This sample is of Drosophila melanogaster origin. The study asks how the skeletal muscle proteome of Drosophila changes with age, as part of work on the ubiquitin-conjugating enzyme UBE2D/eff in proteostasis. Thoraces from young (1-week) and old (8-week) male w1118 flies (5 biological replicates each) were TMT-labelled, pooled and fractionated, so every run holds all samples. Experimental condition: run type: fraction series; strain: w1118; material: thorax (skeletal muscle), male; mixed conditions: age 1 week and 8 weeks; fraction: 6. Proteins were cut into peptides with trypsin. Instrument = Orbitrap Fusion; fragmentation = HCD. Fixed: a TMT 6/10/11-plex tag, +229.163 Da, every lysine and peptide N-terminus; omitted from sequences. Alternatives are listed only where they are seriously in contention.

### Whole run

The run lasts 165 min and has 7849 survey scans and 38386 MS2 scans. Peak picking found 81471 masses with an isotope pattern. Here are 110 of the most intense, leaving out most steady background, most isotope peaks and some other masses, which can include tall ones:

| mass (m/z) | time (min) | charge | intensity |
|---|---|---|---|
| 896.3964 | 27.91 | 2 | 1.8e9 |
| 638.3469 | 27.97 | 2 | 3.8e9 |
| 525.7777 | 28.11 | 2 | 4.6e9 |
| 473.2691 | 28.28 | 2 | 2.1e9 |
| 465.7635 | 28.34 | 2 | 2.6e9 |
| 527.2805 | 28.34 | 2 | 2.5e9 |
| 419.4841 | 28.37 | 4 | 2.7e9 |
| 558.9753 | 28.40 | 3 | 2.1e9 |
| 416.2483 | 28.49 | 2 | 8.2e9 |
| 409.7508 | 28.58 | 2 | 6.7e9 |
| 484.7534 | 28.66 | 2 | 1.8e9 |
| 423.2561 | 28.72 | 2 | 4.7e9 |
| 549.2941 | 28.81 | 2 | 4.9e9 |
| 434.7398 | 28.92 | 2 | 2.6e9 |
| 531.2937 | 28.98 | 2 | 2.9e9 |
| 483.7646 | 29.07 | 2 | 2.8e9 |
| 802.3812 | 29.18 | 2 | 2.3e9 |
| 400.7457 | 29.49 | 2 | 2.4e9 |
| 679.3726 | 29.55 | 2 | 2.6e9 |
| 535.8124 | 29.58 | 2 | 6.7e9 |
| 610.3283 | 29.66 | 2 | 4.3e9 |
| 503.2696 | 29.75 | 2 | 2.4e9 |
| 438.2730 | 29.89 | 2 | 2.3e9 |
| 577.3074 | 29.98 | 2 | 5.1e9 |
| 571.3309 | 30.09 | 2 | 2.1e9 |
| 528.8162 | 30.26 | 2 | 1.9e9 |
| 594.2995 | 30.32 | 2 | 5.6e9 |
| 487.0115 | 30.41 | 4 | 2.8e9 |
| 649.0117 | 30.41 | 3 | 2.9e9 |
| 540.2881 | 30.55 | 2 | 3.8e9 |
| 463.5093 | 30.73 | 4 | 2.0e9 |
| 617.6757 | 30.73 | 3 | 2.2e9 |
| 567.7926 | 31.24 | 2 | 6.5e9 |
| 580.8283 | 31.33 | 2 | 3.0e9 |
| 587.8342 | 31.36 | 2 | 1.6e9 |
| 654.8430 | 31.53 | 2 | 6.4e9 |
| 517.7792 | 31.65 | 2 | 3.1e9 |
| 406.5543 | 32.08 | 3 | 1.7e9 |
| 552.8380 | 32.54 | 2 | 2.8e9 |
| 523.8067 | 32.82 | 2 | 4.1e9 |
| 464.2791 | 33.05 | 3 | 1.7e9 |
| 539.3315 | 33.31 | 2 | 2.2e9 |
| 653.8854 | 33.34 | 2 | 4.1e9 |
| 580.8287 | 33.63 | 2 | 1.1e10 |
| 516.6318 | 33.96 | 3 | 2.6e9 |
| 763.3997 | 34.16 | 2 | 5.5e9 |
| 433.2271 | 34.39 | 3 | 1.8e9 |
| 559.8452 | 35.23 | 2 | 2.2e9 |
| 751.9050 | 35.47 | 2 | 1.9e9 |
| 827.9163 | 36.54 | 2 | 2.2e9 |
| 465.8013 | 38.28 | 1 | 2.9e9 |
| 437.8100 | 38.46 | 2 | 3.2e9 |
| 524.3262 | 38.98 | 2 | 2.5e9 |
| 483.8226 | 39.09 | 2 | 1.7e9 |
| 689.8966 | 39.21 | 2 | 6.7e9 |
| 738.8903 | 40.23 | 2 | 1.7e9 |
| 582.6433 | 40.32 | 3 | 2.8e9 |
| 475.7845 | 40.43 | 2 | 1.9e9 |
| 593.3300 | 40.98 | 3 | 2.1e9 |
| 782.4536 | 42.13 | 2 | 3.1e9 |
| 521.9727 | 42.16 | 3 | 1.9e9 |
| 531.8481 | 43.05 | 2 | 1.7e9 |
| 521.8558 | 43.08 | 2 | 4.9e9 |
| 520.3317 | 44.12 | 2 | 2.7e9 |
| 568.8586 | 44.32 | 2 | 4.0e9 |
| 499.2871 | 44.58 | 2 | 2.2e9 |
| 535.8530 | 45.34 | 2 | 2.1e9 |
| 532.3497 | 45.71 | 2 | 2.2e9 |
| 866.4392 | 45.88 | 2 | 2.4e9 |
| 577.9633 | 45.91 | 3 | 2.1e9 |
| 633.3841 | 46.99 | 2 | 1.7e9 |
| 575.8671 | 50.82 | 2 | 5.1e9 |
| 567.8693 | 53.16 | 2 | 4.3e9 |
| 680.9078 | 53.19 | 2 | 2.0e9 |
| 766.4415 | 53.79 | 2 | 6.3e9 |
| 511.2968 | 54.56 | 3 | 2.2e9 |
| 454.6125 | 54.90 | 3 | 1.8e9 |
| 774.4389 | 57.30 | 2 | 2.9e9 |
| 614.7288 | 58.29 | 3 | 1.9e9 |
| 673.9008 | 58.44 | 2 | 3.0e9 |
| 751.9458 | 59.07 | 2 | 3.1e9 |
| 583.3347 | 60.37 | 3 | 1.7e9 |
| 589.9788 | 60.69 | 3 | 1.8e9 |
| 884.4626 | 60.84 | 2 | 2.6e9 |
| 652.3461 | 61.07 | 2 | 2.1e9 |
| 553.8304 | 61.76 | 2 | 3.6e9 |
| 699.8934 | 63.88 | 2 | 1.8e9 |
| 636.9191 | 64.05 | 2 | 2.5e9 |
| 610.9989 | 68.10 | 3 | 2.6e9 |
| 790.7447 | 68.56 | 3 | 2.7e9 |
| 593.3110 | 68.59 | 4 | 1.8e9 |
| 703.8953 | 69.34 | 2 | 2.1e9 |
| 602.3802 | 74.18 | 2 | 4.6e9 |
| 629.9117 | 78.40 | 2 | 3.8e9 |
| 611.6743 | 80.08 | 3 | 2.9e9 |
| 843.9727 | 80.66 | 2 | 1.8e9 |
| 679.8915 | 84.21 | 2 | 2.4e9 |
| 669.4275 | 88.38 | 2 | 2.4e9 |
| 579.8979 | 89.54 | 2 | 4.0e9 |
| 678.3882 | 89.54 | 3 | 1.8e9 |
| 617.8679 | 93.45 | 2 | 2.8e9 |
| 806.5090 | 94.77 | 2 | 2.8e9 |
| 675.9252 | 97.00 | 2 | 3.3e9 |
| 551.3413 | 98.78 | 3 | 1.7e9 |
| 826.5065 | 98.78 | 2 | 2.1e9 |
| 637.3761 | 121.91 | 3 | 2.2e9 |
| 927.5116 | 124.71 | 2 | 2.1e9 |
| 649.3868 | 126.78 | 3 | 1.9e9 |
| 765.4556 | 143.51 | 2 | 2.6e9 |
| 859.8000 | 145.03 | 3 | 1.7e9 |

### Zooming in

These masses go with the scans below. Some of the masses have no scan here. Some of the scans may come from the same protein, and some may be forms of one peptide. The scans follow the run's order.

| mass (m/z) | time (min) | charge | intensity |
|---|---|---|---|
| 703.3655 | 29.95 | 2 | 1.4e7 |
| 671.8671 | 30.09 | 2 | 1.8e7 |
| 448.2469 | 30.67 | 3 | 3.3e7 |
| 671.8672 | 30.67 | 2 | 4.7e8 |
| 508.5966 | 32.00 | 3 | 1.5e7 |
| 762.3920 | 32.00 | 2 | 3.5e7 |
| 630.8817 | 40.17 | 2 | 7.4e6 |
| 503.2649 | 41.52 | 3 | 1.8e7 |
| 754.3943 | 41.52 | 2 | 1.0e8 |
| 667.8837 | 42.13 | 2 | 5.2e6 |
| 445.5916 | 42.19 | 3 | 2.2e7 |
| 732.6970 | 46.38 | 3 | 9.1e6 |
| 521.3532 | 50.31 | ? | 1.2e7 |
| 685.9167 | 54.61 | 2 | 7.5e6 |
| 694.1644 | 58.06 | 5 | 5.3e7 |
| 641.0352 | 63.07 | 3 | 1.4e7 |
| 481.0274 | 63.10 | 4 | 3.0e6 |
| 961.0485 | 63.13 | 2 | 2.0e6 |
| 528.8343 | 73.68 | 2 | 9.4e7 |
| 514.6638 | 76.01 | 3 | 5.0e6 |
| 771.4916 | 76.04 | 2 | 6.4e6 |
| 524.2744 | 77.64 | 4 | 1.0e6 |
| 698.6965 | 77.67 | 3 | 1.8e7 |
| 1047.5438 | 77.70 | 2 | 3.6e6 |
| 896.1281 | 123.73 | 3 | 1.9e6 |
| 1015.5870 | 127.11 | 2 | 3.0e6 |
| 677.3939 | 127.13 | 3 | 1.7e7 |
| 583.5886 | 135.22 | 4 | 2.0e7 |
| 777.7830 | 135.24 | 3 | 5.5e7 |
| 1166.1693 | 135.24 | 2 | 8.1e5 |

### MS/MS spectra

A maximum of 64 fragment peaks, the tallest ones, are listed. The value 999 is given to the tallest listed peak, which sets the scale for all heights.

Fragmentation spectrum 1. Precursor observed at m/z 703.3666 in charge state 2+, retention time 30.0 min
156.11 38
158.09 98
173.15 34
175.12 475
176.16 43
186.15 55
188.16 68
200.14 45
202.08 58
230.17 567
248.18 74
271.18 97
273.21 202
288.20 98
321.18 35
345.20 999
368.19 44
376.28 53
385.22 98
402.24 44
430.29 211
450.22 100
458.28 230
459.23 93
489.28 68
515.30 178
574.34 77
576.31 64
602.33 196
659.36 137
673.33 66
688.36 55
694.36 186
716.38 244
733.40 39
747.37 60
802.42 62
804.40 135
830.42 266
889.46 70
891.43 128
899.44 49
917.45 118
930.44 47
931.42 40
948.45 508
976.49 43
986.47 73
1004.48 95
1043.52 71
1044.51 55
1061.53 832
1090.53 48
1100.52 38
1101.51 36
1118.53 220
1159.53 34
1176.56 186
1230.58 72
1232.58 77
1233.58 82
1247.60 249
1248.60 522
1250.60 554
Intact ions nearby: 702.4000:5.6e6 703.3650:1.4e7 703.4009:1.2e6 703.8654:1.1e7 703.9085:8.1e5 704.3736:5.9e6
Fragment annotation: y1 175.12; y2 288.20; y3 402.24; y4 489.28; y5 576.31; y7 747.37; y8 804.40; y9 891.43; y10 948.45; y11 1061.53; b1 345.20; b2 458.28; b3 515.30; b4 602.33; b5 659.36; b6 716.38; b7 830.42; b8 917.45; b9 1004.48; b10 1118.53; y1-NH3 158.09; y2-NH3 271.18; y3-NH3 385.22; y6-NH3 673.33; y10-H2O 930.44; y10-NH3 931.42; y11-H2O 1043.52; y11-NH3 1044.51; b8-H2O 899.44; b9-H2O 986.47; b10-H2O 1100.52; b10-NH3 1101.51; a2 430.29; a4 574.34; a7 802.42; a8 889.46; a9 976.49; a10 1090.53; precursor-H2O²⁺ 694.36; int. NS 202.08; tag ion 230.17
Best hit: DIGSGGNSSNLR, confident, 99%
Source protein: Nuclear pore complex protein Nup205 (Nup205, Q8IQV9)

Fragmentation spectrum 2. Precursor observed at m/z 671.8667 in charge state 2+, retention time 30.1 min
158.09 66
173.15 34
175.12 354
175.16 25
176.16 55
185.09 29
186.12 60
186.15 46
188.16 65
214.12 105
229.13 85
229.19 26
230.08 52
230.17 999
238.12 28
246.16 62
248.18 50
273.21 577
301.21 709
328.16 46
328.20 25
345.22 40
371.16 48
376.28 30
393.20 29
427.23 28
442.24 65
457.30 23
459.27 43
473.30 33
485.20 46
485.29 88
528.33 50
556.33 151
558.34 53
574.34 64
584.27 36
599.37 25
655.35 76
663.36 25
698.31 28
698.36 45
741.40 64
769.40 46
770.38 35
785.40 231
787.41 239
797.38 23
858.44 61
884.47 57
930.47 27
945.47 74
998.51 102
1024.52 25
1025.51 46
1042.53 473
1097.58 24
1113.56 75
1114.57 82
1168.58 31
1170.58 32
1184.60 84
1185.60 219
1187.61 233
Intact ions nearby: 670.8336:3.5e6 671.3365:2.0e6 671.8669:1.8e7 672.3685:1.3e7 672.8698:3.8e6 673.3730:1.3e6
Fragment annotation: y1 175.12; y2 246.16; y3 345.22; y4 459.27; y5 558.34; y7 787.41; y8 858.44; y9 945.47; y10 1042.53; b1 301.21; b3 485.29; b4 556.33; b6 785.40; b7 884.47; b8 998.51; b9 1097.58; y1-NH3 158.09; y2-NH3 229.13; y3-NH3 328.20; y4-NH3 442.24; y6-NH3 655.35; y7-H2O 769.40; y7-NH3 770.38; y10-H2O 1024.52; y10-NH3 1025.51; a1 273.21; a3 457.30; a4 528.33; int. PS 185.09; int. NV-CO 186.12; int. NV 214.12; int. DN 230.08; int. NVN 328.16; int. PSAD 371.16; int. NVNV 427.23; int. PSADN 485.20; int. PSADNV 584.27; tag ion 230.17
Best hit: APSADNVNVAR, confident, 99%
Source protein: Probable elongation factor 1-beta (eEF1beta, O96827)

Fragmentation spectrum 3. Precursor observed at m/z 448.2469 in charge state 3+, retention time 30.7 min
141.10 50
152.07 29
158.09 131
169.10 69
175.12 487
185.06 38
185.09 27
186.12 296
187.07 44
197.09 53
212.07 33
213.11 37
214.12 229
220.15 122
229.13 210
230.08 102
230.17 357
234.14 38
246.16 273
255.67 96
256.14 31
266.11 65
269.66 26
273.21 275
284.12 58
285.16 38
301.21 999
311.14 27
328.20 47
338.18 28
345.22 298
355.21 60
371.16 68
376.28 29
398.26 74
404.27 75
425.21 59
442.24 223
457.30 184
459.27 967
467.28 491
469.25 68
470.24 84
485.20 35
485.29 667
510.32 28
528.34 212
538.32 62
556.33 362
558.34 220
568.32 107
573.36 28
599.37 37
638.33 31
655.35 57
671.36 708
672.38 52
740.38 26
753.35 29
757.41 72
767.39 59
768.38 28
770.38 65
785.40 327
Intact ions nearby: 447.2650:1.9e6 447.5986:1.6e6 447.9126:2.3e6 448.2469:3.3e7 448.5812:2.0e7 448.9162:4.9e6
The same neutral mass as scan 2, in a different charge state. Shared peaks include that scan's b3, b4, b6, y1, y2, y3, y4 and y5.
Fragment annotation: y1 175.12; y2 246.16; y3 345.22; y4 459.27; y5 558.34; y6 672.38; b1 301.21; b2 398.26; b3 485.29; b4 556.33; b5 671.36; b6 785.40; y1-NH3 158.09; y2-NH3 229.13; y3-NH3 328.20; y6-NH3 655.35; y7-NH3 770.38; b3-H2O 467.28; b4-H2O 538.32; b6-H2O 767.39; b6-NH3 768.38; a1 273.21; a3 457.30; a4 528.34; a6 757.41; precursor-H2O³⁺ 442.24; int. PS 185.09; int. NV-CO 186.12; int. AD 187.07; int. NV 214.12; int. DN 230.08; int. NVA 285.16; int. PSAD 371.16; int. PSADN 485.20; tag ion 230.17
Best hit: APSADNVNVAR, confident, 99%
Source protein: Probable elongation factor 1-beta (eEF1beta, O96827)

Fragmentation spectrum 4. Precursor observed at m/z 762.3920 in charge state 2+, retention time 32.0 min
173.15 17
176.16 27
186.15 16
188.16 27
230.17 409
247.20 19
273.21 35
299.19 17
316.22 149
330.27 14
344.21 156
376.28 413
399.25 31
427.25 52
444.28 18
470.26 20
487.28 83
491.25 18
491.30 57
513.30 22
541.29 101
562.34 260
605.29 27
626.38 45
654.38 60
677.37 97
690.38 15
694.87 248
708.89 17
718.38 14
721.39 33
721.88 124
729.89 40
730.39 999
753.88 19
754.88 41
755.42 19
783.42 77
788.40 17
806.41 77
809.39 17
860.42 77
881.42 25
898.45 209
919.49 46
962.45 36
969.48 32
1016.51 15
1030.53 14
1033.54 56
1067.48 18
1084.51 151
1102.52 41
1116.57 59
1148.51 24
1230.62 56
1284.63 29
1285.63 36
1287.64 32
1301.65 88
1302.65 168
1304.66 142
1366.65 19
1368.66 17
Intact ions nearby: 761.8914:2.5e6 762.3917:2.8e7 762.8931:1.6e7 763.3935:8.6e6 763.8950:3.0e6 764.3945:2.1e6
Fragment annotation: y1 376.28; y2 491.30; y3 562.34; y4 677.37; y5 806.41; y6 919.49; y7 1033.54; b1 344.21; b2 491.25; b3 605.29; b4 718.38; b6 962.45; b8 1148.51; y5-H2O 788.40; y7-NH3 1016.51; y8-CH4SO 1116.57; b2-CH4SO 427.25; b3-CH4SO 541.29; b4-CH4SO 654.38; b5-CH4SO 783.42; b6-CH4SO 898.45; b7-CH4SO 969.48; b8-CH4SO 1084.51; a1 316.22; a4 690.38; precursor-CH4SO²⁺ 730.39; precursor-NH3²⁺ 753.88; tag ion 230.17
Best hit: NM[Oxidation]NLEDADK, confident, 99%
Source protein: Proteasome subunit beta type-1 (Prosbeta6, P40304)

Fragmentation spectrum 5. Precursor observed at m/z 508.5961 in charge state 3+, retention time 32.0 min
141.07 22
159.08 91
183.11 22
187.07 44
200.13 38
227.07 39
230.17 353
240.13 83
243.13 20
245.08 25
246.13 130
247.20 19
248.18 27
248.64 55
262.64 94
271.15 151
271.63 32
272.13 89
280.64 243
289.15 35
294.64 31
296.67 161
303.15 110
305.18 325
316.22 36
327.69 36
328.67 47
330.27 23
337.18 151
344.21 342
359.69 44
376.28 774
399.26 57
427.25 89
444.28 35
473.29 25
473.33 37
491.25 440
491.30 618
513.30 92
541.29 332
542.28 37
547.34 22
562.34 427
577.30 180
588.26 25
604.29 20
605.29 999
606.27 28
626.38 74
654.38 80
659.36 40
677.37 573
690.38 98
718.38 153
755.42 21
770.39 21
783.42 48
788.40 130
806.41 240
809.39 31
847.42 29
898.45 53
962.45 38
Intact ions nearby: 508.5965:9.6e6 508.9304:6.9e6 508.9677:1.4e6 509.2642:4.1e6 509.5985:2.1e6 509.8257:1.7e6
Same neutral mass as scan 4, at another charge and at about the same time. Shared peaks include scan 4's b3, b4, b6, y1, y2, y3, y4 and y5.
Fragment annotation: y1 376.28; y2 491.30; y3 562.34; y4 677.37; y5 806.41; b1 344.21; b2 491.25; b3 605.29; b4 718.38; b5 847.42; b6 962.45; y2-H2O 473.29; y4-H2O 659.36; y5-H2O 788.40; b2-CH4SO 427.25; b3-CH4SO 541.29; b3-NH3 588.26; b4-CH4SO 654.38; b5-CH4SO 783.42; b6-CH4SO 898.45; a1 316.22; a3 577.30; a4 690.38; int. DA-CO 159.08; int. DA 187.07; int. ED-H2O 227.07; int. LE 243.13; int. ED 245.08; tag ion 230.17
Best hit: NM[Oxidation]NLEDADK, confident, 99%
Source protein: Proteasome subunit beta type-1 (Prosbeta6, P40304)

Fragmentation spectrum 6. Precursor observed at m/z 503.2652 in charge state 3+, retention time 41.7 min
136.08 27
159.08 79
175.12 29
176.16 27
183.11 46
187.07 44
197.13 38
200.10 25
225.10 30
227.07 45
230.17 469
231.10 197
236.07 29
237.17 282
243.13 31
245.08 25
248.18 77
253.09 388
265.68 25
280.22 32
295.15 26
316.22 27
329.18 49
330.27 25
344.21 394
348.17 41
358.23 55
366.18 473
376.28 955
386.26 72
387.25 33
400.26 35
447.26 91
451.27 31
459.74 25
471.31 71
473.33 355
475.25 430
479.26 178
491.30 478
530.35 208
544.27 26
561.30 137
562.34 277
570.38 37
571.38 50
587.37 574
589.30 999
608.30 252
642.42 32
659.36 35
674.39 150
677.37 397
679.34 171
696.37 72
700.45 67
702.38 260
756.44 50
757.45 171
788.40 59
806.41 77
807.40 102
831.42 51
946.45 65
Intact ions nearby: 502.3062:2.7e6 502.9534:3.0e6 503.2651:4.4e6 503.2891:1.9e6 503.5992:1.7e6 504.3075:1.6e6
Against scan 5, this peptide measures about 15.99 Da lighter. Shared peaks include that scan's b1, y1, y2, y3, y4 and y5. Moved by the same mass: scan 5's b2 to 475.25, b3 to 589.30, b4 to 702.38, b5 to 831.42, b6 to 946.45.
Fragment annotation: y1 376.28; y2 491.30; y3 562.34; y4 677.37; y5 806.41; b1 344.21; b2 475.25; b3 589.30; b4 702.38; b5 831.42; b6 946.45; y4-H2O 659.36; y5-H2O 788.40; a1 316.22; a2 447.26; a3 561.30; a4 674.39; int. DA-CO 159.08; int. DA 187.07; int. ED-H2O 227.07; int. LE 243.13; int. ED 245.08; tag ion 230.17
Best hit: NMNLEDADK, confident, 99%
Source protein: Proteasome subunit beta type-1 (Prosbeta6, P40304)

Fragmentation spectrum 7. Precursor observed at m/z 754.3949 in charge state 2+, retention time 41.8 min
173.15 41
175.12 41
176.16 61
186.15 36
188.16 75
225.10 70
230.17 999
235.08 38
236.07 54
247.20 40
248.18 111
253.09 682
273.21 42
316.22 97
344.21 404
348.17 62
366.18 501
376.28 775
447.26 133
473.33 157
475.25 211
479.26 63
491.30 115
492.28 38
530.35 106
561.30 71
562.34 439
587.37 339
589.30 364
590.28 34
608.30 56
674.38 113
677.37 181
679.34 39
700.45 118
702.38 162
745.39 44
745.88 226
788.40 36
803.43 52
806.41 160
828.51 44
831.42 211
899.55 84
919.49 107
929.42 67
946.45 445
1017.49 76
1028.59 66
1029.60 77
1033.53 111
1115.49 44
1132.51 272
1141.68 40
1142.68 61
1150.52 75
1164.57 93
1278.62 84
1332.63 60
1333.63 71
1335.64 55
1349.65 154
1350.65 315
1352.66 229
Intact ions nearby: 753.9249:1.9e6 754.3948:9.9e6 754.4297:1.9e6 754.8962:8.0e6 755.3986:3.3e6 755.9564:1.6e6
The same neutral mass as scan 6, at another charge and at about the same time. Shared peaks include scan 6's b4, b5, b6, y1, y2, y3, y4 and y5.
Fragment annotation: y1 376.28; y2 491.30; y3 562.34; y4 677.37; y5 806.41; y6 919.49; y7 1033.53; y8 1164.57; b1 344.21; b2 475.25; b3 589.30; b4 702.38; b5 831.42; b6 946.45; b7 1017.49; b8 1132.51; y5-H2O 788.40; b6-NH3 929.42; b8-NH3 1115.49; a1 316.22; a2 447.26; a3 561.30; a4 674.38; a5 803.43; precursor-H2O²⁺ 745.39; precursor-NH3²⁺ 745.88; tag ion 230.17
Best hit: NMNLEDADK, confident, 99%
Source protein: Proteasome subunit beta type-1 (Prosbeta6, P40304)

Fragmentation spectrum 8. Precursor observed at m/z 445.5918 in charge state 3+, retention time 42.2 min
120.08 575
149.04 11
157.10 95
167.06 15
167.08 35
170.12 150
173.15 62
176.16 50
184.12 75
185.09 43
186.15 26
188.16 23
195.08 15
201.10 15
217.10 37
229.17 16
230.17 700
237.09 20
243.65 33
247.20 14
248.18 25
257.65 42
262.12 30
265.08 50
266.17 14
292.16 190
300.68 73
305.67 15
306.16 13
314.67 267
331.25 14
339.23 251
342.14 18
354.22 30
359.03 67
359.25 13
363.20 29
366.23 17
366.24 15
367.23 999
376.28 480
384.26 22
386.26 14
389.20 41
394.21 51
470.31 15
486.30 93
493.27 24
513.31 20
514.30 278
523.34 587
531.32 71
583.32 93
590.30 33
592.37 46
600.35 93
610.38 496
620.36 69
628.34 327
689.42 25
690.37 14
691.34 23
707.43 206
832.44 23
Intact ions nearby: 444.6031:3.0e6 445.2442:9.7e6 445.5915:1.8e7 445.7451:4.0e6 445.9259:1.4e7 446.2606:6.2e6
Fragment annotation: y1 376.28; y2 523.34; y3 610.38; y4 707.43; y4²⁺ 354.22; b1 367.23; b1²⁺ 184.12; b2 514.30; b2²⁺ 257.65; b3 628.34; b3²⁺ 314.67; b4²⁺ 363.20; y1-NH3 359.25; y3-H2O 592.37; y4-H2O 689.42; b3-H2O²⁺ 305.67; b3-NH3²⁺ 306.16; a1 339.23; a2 486.30; a3 600.35; int. PS-CO 157.10; int. PS-H2O 167.08; int. PS 185.09; int. FN 262.12; Imm-F 120.08; tag ion 230.17
Best hit: HFNPSFK, confident, 99%
Source protein: Probable cytochrome P450 313a1 (Cyp313a1, Q9VFJ0)

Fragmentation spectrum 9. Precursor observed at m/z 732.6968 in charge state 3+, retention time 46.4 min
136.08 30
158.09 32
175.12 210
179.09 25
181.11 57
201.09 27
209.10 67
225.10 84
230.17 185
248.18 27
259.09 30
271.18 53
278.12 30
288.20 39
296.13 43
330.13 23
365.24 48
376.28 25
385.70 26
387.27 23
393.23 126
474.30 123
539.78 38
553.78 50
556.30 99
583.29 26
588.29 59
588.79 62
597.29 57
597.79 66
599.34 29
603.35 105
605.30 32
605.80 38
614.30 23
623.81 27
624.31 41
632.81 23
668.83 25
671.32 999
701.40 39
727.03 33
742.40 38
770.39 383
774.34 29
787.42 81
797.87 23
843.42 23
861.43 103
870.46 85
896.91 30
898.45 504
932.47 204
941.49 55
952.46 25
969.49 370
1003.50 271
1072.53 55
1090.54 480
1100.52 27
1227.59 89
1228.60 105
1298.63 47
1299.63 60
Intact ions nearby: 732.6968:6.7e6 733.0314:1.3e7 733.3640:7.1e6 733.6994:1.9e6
Fragment annotation: y1 175.12; y2 288.20; y3 387.27; y4 474.30; y5 603.35; y7 861.43; y8 932.47; y9 1003.50; y10 1090.54; y11 1227.59; y11²⁺ 614.30; y12 1298.63; b1 393.23; b2 556.30; b3 671.32; b4 770.39; b5 898.45; b6 969.49; b7²⁺ 553.78; b8²⁺ 597.29; b9²⁺ 632.81; y1-NH3 158.09; y2-NH3 271.18; y7-H2O 843.42; y10-H2O 1072.53; y11-H2O²⁺ 605.30; b6-NH3 952.46; b8-H2O²⁺ 588.29; b9-H2O²⁺ 623.81; a1 365.24; a4 742.40; a5 870.46; a6 941.49; precursor-NH3³⁺ 727.03; int. AH-CO 181.11; int. AE 201.09; int. AH 209.10; int. HS 225.10; int. EE 259.09; int. AHS-H2O 278.12; int. AHS 296.13; int. AEE 330.13; Imm-Y 136.08; tag ion 230.17; b8-H2O²⁺ 13C 588.79; b8²⁺ 13C 597.79; y11-H2O²⁺ 13C 605.80; b9-H2O²⁺ 13C 624.31; y11 13C 1228.60; y12 13C 1299.63
Best hit: YYDVQAHSAAEEESVLR, confident, 99%
Source protein: Phosphoribosylformylglycinamidine synthase (Pfas, P35421)

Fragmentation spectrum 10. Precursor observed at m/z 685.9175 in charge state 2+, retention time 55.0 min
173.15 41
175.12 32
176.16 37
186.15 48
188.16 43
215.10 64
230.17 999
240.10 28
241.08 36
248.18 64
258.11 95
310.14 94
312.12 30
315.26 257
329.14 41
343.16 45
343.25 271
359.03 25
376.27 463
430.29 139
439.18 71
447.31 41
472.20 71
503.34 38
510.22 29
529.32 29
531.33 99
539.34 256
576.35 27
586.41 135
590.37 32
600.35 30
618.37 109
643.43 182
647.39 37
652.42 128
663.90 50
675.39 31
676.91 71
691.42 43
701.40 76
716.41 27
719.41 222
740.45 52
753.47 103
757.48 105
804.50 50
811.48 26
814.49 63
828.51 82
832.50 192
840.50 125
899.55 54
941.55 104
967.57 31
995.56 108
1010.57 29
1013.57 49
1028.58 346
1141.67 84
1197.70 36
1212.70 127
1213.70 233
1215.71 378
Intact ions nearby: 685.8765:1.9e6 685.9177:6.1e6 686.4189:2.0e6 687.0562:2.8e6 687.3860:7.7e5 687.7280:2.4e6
Fragment annotation: y1 376.27; y2 539.34; y3 652.42; y4 753.47; y5 840.50; y6 941.55; y7 1028.58; b1 343.25; b2 430.29; b3 531.33; b4 618.37; b5 719.41; b6 832.50; b7 995.56; y7-H2O 1010.57; b4-H2O 600.35; b5-H2O 701.40; b6-H2O 814.49; a1 315.26; a3 503.34; a4 590.37; a5 691.42; a6 804.50; a7 967.57; precursor-H2O²⁺ 676.91; tag ion 230.17
Best hit: ISTSTLYK, confident, 99%
Source protein: Probable cytochrome P450 313a1 (Cyp313a1, Q9VFJ0)

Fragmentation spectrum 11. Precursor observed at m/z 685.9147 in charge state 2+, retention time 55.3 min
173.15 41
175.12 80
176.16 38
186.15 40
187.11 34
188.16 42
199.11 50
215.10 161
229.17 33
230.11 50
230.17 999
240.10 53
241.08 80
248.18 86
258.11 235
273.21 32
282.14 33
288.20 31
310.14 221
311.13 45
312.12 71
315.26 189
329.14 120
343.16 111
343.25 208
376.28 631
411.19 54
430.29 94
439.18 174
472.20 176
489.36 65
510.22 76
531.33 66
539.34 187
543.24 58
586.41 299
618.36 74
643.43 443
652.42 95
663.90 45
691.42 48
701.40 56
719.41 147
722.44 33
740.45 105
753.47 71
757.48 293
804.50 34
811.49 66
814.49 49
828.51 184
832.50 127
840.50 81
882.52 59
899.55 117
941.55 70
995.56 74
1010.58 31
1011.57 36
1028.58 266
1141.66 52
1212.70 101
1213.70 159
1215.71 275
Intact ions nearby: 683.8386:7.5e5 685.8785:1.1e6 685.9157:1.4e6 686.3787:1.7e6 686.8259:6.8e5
The same precursor as scan 10 and at about the same time. The peaks in common include that scan's b7, y1, y2, y3, y4, y5, y6 and y7.
Fragment annotation: y1 376.28; y2 539.34; y3 652.42; y4 753.47; y5 840.50; y6 941.55; y7 1028.58; b1 343.25; b2 430.29; b3 531.33; b4 618.36; b5 719.41; b6 832.50; b7 995.56; y7-H2O 1010.58; b5-H2O 701.40; b6-H2O 814.49; a1 315.26; a5 691.42; a6 804.50; tag ion 230.17
Best hit: ISTSTLYK, probable, 90%
Source protein: Probable cytochrome P450 313a1 (Cyp313a1, Q9VFJ0)

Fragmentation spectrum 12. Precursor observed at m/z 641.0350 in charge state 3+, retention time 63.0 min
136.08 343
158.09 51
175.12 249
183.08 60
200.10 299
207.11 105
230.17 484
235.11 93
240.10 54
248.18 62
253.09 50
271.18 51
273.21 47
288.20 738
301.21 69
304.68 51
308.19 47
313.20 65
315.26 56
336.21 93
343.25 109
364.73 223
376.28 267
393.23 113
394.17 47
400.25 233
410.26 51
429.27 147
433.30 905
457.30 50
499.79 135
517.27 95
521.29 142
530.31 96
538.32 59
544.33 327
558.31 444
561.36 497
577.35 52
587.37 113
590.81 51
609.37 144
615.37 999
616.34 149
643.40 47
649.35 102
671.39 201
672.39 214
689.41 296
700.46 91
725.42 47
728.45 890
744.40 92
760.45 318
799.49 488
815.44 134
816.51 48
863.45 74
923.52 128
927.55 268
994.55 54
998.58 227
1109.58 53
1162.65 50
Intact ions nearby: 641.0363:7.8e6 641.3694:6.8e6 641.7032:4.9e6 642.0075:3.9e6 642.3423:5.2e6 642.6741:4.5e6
Fragment annotation: y1 376.28; y2 433.30; y3 561.36; y4 689.41; y5 760.45; y6 923.52; y7 994.55; b1 343.25; b3 457.30; b4 544.33; b5 615.37; b6 728.45; b7 799.49; b8 927.55; b9 998.58; y4-NH3 672.39; a1 315.26; a5 587.37; a6 700.46; int. AQ 200.10; int. AY-CO 207.11; int. AY 235.11; Imm-Y 136.08; tag ion 230.17
Best hit: LGGSALAQAYAQQGK, confident, 99%
Source protein: Phosphoribosylformylglycinamidine synthase (Pfas, P35421)

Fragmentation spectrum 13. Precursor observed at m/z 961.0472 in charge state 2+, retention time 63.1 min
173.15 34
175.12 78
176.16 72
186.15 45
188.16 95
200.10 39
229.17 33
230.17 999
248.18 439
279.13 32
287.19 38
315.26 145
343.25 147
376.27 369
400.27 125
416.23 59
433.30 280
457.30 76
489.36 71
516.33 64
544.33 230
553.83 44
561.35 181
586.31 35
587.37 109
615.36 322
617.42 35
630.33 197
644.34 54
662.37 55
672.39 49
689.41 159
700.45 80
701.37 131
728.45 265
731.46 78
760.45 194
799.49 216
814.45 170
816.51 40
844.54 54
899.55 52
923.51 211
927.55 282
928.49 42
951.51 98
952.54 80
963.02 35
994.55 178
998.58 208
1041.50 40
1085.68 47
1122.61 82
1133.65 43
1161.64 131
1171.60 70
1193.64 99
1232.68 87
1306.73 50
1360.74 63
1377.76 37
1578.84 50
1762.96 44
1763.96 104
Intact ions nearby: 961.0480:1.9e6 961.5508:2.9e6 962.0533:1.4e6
Same neutral mass as scan 12, in a different charge state and at about the same time. The peaks in common include scan 12's b9, y1, y2, y3, y4, y5, y6 and y7.
Fragment annotation: y1 376.27; y2 433.30; y3 561.35; y4 689.41; y5 760.45; y6 923.51; y7 994.55; y8 1122.61; y9 1193.64; y10 1306.73; y11 1377.76; y14 1578.84; b1 343.25; b2 400.27; b3 457.30; b4 544.33; b5 615.36; b6 728.45; b7 799.49; b8 927.55; b9 998.58; b10 1161.64; b11 1232.68; b12 1360.74; y4-NH3 672.39; a1 315.26; a4 516.33; a5 587.37; a6 700.45; a8 899.55; a10 1133.65; precursor-NH3²⁺ 952.54; int. AQ 200.10; tag ion 230.17
Best hit: LGGSALAQAYAQQGK, confident, 99%
Source protein: Phosphoribosylformylglycinamidine synthase (Pfas, P35421)

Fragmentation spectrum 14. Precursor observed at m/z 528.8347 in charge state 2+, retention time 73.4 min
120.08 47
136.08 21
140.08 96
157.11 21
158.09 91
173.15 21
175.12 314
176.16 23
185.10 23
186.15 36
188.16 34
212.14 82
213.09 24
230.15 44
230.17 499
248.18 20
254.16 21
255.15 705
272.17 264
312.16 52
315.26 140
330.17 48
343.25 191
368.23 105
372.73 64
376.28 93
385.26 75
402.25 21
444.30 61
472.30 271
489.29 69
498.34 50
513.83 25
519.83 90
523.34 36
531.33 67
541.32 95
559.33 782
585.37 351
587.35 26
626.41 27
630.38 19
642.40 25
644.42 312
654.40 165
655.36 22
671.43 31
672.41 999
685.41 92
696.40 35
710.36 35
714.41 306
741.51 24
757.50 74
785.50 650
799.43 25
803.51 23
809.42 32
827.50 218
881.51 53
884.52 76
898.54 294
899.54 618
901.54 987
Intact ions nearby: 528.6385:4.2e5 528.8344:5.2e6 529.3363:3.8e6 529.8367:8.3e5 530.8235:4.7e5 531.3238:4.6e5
Fragment annotation: y1 175.12; y2 272.17; y3 385.26; y6 714.41; b1 343.25; b4 672.41; b5 785.50; y1-H2O 157.11; y1-NH3 158.09; y2-H2O 254.16; y2-NH3 255.15; y3-NH3 368.23; y6-H2O 696.40; b4-H2O 654.40; a1 315.26; a4 644.42; a5 757.50; precursor-H2O²⁺ 519.83; int. LES-H2O 312.16; int. LES 330.17; tag ion 230.17
Best hit: ILESLPR, probable, 95%
Source protein: Protein lines (lin, Q9V4Z9)

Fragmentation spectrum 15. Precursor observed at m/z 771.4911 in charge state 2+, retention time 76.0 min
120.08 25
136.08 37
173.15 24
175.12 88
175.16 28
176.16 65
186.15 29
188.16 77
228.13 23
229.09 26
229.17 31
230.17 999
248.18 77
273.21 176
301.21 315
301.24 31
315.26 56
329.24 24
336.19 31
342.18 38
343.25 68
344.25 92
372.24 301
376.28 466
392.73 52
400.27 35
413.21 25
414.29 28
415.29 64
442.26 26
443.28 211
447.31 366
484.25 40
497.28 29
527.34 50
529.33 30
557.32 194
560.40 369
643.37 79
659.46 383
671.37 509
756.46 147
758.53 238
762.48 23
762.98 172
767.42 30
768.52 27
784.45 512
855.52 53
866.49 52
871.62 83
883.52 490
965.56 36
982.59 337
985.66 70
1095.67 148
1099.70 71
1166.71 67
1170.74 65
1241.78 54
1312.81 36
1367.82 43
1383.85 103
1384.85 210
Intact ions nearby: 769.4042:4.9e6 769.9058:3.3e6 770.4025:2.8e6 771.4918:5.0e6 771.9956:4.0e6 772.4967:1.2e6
Fragment annotation: y1 376.28; y2 447.31; y3 560.40; y4 659.46; y5 758.53; y6 871.62; y7 985.66; y8 1099.70; y9 1170.74; y10 1241.78; b1 301.21; b2 372.24; b3 443.28; b4 557.32; b5 671.37; b6 784.45; b7 883.52; b8 982.59; b9 1095.67; b10 1166.71; b6-NH3 767.42; b7-NH3 866.49; b8-NH3 965.56; a1 273.21; a2 344.25; a3 415.29; a4 529.33; a5 643.37; a6 756.46; a7 855.52; precursor-H2O²⁺ 762.48; precursor-NH3²⁺ 762.98; int. NL 228.13; int. NN 229.09; int. NNL 342.18; int. ANNL 413.21; tag ion 230.17
Best hit: AAANNLVVLAK, confident, 99%
Source protein: SD10334p (unc-45, Q960B1)

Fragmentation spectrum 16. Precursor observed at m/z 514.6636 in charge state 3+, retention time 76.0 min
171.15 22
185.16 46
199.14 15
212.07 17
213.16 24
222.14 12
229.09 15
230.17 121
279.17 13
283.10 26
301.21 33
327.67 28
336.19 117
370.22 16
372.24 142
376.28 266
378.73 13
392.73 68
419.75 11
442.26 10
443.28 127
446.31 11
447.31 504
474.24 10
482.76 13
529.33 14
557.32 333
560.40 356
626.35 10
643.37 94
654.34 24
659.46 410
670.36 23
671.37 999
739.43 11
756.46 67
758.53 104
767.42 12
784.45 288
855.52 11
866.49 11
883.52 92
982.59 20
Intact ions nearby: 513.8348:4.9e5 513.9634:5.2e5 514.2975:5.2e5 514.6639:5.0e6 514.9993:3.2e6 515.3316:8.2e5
Same neutral mass as scan 15, at another charge and at about the same time. Shared peaks include scan 15's b6, b7, b8, y1, y2, y3, y4 and y5.
Fragment annotation: y1 376.28; y2 447.31; y3 560.40; y4 659.46; y5 758.53; b1 301.21; b2 372.24; b3 443.28; b4 557.32; b5 671.37; b6 784.45; b7 883.52; b8 982.59; b5-NH3 654.34; b6-NH3 767.42; b7-NH3 866.49; a4 529.33; a5 643.37; a6 756.46; a7 855.52; int. VV-CO 171.15; int. LV-CO 185.16; int. VV 199.14; int. LV 213.16; int. NN 229.09; tag ion 230.17
Best hit: AAANNLVVLAK, confident, 99%
Source protein: SD10334p (unc-45, Q960B1)

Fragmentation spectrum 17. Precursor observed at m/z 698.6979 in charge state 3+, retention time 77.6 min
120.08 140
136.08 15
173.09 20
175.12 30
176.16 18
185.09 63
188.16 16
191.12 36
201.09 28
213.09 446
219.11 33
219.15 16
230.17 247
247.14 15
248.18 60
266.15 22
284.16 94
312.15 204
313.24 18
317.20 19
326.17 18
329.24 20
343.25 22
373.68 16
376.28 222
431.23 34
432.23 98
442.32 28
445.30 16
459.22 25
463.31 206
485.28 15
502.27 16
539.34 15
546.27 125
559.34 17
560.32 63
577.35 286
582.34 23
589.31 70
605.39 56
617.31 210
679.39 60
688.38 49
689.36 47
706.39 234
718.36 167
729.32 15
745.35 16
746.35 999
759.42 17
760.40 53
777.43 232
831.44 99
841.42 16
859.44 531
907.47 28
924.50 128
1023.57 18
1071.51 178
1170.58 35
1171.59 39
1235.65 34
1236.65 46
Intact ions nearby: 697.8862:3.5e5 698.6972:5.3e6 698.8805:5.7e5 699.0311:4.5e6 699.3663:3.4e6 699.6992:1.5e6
Fragment annotation: y1 376.28; y2 463.31; y3 577.35; y4 706.39; y5 777.43; y6 924.50; y7 1023.57; y9 1235.65; b1 317.20; b2 432.23; b3 546.27; b4 617.31; b5 746.35; b6 859.44; b8 1071.51; b9 1170.58; y2-H2O 445.30; y3-H2O 559.34; y3-NH3 560.32; y4-H2O 688.38; y4-NH3 689.36; y5-H2O 759.42; y5-NH3 760.40; y6-NH3 907.47; b5-NH3 729.32; b6-H2O 841.42; a4 589.31; a5 718.36; a6 831.44; int. AE-CO 173.09; int. PD-CO 185.09; int. FA-CO 191.12; int. AE 201.09; int. PD 213.09; int. FA 219.11; int. VF-CO 219.15; int. VF 247.14; int. PDV 312.15; int. IPD 326.17; int. PDVF 459.22; Imm-F 120.08; tag ion 230.17; b9 13C 1171.59; y9 13C 1236.65
Best hit: SDNAEIPDVFAENSK, confident, 99%
Source protein: SD10334p (unc-45, Q960B1)

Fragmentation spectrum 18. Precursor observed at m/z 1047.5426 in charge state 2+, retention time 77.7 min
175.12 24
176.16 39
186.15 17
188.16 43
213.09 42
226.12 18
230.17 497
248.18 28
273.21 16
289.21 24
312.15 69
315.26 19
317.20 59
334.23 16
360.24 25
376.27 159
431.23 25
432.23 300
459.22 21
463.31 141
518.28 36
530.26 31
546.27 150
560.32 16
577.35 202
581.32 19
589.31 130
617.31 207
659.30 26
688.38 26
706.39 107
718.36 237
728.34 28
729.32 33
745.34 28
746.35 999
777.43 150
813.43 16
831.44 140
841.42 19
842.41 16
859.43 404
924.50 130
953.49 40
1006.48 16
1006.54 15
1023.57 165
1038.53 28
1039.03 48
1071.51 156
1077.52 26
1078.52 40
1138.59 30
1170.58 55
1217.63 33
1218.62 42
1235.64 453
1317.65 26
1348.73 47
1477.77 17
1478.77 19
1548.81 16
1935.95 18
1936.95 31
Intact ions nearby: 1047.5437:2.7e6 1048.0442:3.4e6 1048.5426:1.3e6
Same neutral mass as scan 17, in a different charge state and at about the same time. Shared peaks include that scan's y1, y2, y3, y4, y5, y6, y7 and y9.
Fragment annotation: y1 376.27; y2 463.31; y3 577.35; y4 706.39; y5 777.43; y6 924.50; y7 1023.57; y8 1138.59; y9 1235.64; y10 1348.73; y11 1477.77; y12 1548.81; b1 317.20; b2 432.23; b3 546.27; b4 617.31; b5 746.35; b6 859.43; b8 1071.51; b9 1170.58; b10 1317.65; y3-NH3 560.32; y4-H2O 688.38; y7-NH3 1006.54; y9-H2O 1217.63; y9-NH3 1218.62; b5-H2O 728.34; b5-NH3 729.32; b6-H2O 841.42; b6-NH3 842.41; a1 289.21; a3 518.28; a4 589.31; a5 718.36; a6 831.44; precursor-H2O²⁺ 1038.53; precursor-NH3²⁺ 1039.03; int. PD 213.09; int. PDV 312.15; int. PDVF 459.22; int. PDVFA 530.26; int. PDVFAE 659.30; tag ion 230.17; y11 13C 1478.77
Best hit: SDNAEIPDVFAENSK, confident, 99%
Source protein: SD10334p (unc-45, Q960B1)

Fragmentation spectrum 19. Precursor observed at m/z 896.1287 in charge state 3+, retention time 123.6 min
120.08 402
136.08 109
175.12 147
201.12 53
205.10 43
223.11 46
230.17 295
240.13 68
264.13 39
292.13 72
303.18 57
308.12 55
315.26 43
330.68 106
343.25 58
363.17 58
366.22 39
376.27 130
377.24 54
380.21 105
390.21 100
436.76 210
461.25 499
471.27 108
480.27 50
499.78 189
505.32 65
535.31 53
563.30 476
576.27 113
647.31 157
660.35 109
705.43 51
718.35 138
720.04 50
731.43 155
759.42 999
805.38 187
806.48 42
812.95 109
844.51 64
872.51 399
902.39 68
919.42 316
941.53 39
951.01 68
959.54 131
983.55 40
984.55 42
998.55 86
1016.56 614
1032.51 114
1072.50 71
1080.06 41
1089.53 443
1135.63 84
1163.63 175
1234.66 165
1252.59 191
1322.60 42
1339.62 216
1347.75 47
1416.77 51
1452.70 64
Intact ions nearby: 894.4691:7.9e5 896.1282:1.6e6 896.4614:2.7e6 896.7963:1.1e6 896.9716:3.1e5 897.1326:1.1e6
Fragment annotation: y1 175.12; y2 303.18; y3 390.21; y4 461.25; y5 576.27; y6 647.31; y7 718.35; y8 805.38; y9 919.42; y10 1032.51; y11 1089.53; y12 1252.59; y13 1339.62; y14 1452.70; b1 377.24; b3 563.30; b4 660.35; b5 759.42; b6 872.51; b7 959.54; b8 1016.56; b9 1163.63; b10 1234.66; b11 1347.75; y9-NH3 902.39; y11-NH3 1072.50; y13-NH3 1322.60; b7-H2O 941.53; b8-H2O 998.55; b12-H2O 1416.77; a3 535.31; a5 731.43; a6 844.51; a9 1135.63; int. IS 201.12; int. GF 205.10; int. SGF 292.13; int. SYG 308.12; int. SGFA 363.17; Imm-F 120.08; Imm-Y 136.08; tag ion 230.17
Best hit: FGEPVISGFALSYGLNSAADASQR, confident, 99%
Source protein: Phosphoribosylformylglycinamidine synthase (Pfas, P35421)

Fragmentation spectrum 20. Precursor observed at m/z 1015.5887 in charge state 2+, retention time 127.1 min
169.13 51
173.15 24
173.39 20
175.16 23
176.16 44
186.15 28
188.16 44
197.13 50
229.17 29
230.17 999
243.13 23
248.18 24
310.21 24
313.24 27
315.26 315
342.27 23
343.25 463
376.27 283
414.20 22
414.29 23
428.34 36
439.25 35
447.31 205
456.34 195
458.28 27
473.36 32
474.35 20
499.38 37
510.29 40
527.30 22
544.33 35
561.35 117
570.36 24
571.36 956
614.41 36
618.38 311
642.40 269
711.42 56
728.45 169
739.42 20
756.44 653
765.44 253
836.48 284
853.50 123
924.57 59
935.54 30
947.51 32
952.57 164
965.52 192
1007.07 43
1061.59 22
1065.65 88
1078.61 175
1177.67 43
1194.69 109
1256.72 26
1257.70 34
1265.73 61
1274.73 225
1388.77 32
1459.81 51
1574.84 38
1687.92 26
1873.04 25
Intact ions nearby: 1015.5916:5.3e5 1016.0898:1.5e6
Fragment annotation: y1 376.27; y2 447.31; y3 561.35; y4 618.38; y5 765.44; y6 836.48; y7 965.52; y8 1078.61; y9 1177.67; y10 1274.73; y11 1388.77; y12 1459.81; y13 1574.84; y14 1687.92; b1 343.25; b2 456.34; b3 571.36; b4 642.40; b5 756.44; b6 853.50; b7 952.57; b8 1065.65; b9 1194.69; b10 1265.73; y3-NH3 544.33; y7-H2O 947.51; y8-NH3 1061.59; y10-H2O 1256.72; y10-NH3 1257.70; b5-NH3 739.42; b7-NH3 935.54; a1 315.26; a2 428.34; a4 614.41; a5 728.45; a7 924.57; precursor-NH3²⁺ 1007.07; int. PV-CO 169.13; int. PV 197.13; int. LE 243.13; int. PVL 310.21; int. LDAN 414.20; int. PVLE 439.25; int. PVLEA 510.29; tag ion 230.17
Best hit: ILDANPVLEAFGNAK, confident, 99%
Source protein: Myosin heavy chain 95F (jar, Q01989)

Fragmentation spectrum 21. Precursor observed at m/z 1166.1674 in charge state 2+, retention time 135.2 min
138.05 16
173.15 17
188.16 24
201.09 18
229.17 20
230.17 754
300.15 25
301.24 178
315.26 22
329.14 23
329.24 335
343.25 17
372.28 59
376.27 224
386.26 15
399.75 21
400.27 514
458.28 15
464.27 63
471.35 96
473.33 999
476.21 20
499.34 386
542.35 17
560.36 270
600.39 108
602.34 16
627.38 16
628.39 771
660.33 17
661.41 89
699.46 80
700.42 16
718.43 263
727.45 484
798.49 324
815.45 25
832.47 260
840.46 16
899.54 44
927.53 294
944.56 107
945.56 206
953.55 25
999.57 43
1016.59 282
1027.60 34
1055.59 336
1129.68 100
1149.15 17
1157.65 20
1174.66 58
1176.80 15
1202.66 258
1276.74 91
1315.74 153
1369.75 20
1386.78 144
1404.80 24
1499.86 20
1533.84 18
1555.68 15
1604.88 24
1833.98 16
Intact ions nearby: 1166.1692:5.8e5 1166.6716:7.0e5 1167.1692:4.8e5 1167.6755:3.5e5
Fragment annotation: y1 376.27; y2 473.33; y3 560.36; y4 661.41; y5 718.43; y6 832.47; y7 945.56; y8 1016.59; y9 1129.68; y10 1276.74; y11 1404.80; y12 1533.84; y13 1604.88; b1 329.24; b2 400.27; b3 499.34; b4 628.39; b5 727.45; b6 798.49; b7 927.53; b8 1055.59; b9 1202.66; b10 1315.74; b11 1386.78; b12 1499.86; y3-H2O 542.35; y5-H2O 700.42; y6-NH3 815.45; y8-NH3 999.57; b11-NH3 1369.75; a1 301.24; a2 372.28; a3 471.35; a4 600.39; a5 699.46; a7 899.54; a8 1027.60; a9 1174.66; precursor-NH3²⁺ 1157.65; int. AE 201.09; int. AVE 300.15; int. AEQ 329.14; int. AEQF 476.21; tag ion 230.17
Best hit: VAVEVAEQFIALNGTSPK, confident, 99%
Source protein: GH03305p (Phgdh, Q9VKI8)

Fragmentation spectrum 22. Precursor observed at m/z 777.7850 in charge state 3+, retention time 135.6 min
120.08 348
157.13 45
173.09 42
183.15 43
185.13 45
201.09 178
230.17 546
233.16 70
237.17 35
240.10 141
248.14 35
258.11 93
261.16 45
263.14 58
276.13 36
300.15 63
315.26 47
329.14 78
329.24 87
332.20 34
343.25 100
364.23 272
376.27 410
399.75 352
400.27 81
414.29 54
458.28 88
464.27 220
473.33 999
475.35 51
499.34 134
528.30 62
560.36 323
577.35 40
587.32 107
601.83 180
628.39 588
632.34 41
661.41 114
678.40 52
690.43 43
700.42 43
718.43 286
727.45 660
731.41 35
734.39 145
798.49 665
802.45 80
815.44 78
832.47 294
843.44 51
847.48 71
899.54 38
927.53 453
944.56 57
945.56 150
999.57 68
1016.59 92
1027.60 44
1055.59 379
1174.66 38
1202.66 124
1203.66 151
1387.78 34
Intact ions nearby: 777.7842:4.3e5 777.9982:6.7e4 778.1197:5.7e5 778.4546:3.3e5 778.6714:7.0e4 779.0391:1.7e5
The same neutral mass as scan 21, in a different charge state and at about the same time. The peaks in common include that scan's y1, y2, y3, y4, y5, y6, y7 and y8.
Fragment annotation: y1 376.27; y2 473.33; y2²⁺ 237.17; y3 560.36; y4 661.41; y5 718.43; y6 832.47; y7 945.56; y8 1016.59; b1 329.24; b2 400.27; b3 499.34; b4 628.39; b5 727.45; b6 798.49; b7 927.53; b8 1055.59; b9 1202.66; y5-H2O 700.42; y6-NH3 815.44; y8-NH3 999.57; y11-NH3 1387.78; a7 899.54; a8 1027.60; a9 1174.66; int. IA-CO 157.13; int. AE-CO 173.09; int. IA 185.13; int. AE 201.09; int. FI-CO 233.16; int. EQ-H2O 240.10; int. QF-CO 248.14; int. EQ 258.11; int. FI 261.16; int. QF 276.13; int. AVE 300.15; int. AEQ 329.14; int. FIA 332.20; Imm-F 120.08; tag ion 230.17; b9 13C 1203.66
Best hit: VAVEVAEQFIALNGTSPK, confident, 99%
Source protein: GH03305p (Phgdh, Q9VKI8)

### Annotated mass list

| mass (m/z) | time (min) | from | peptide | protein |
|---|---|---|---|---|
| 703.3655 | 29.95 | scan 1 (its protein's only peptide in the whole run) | DIGSGGNSSNLR | Nup205 (rests on one peptide) |
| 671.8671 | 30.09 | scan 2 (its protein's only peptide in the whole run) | APSADNVNVAR | eEF1beta (rests on one peptide) |
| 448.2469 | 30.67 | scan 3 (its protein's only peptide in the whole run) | APSADNVNVAR | eEF1beta (rests on one peptide) |
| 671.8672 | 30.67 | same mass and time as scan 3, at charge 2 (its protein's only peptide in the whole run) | APSADNVNVAR | eEF1beta (rests on one peptide) |
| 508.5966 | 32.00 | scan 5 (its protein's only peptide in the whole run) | NM[Oxidation]NLEDADK | Prosbeta6 (rests on one peptide) |
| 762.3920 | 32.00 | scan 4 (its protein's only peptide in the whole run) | NM[Oxidation]NLEDADK | Prosbeta6 (rests on one peptide) |
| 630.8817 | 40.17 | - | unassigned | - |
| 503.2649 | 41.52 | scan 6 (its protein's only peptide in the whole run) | NMNLEDADK | Prosbeta6 (rests on one peptide) |
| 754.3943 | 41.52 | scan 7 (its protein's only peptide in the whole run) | NMNLEDADK | Prosbeta6 (rests on one peptide) |
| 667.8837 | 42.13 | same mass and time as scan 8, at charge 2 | HFNPSFK | Cyp313a1 |
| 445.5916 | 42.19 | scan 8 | HFNPSFK | Cyp313a1 |
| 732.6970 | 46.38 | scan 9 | YYDVQAHSAAEEESVLR | Pfas |
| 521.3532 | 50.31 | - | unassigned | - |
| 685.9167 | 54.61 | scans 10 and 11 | ISTSTLYK | Cyp313a1 |
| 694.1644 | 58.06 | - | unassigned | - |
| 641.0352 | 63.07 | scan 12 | LGGSALAQAYAQQGK | Pfas |
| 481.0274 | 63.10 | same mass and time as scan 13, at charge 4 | LGGSALAQAYAQQGK | Pfas |
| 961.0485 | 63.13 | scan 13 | LGGSALAQAYAQQGK | Pfas |
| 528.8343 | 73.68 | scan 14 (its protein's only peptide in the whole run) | ILESLPR | lin (rests on one peptide) |
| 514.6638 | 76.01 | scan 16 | AAANNLVVLAK | unc-45 |
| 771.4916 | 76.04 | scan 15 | AAANNLVVLAK | unc-45 |
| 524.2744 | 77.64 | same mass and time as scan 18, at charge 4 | SDNAEIPDVFAENSK | unc-45 |
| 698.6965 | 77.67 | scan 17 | SDNAEIPDVFAENSK | unc-45 |
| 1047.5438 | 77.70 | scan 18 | SDNAEIPDVFAENSK | unc-45 |
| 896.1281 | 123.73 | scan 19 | FGEPVISGFALSYGLNSAADASQR | Pfas |
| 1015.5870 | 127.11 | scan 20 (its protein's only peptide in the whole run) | ILDANPVLEAFGNAK | jar (rests on one peptide) |
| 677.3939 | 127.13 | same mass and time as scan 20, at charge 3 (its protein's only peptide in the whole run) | ILDANPVLEAFGNAK | jar (rests on one peptide) |
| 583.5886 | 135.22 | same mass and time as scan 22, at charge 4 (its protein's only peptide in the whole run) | VAVEVAEQFIALNGTSPK | Phgdh (rests on one peptide) |
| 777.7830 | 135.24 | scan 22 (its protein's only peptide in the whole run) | VAVEVAEQFIALNGTSPK | Phgdh (rests on one peptide) |
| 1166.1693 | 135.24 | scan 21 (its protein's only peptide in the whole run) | VAVEVAEQFIALNGTSPK | Phgdh (rests on one peptide) |

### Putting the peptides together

- Scans 8, 10 and 11: 2 peptides of Probable cytochrome P450 313a1 (Cyp313a1, Q9VFJ0). These scans cover residues 129-135 and 461-468 of its 492 residues.
- Scans 9, 12, 13 and 19: 3 peptides of Phosphoribosylformylglycinamidine synthase (Pfas, P35421). These scans cover residues 6-22, 401-424 and 872-886 of its 1354 residues.
- Scans 15, 16, 17 and 18: 2 peptides of SD10334p (unc-45, Q960B1). These scans cover residues 164-174 and 926-940 of its 947 residues.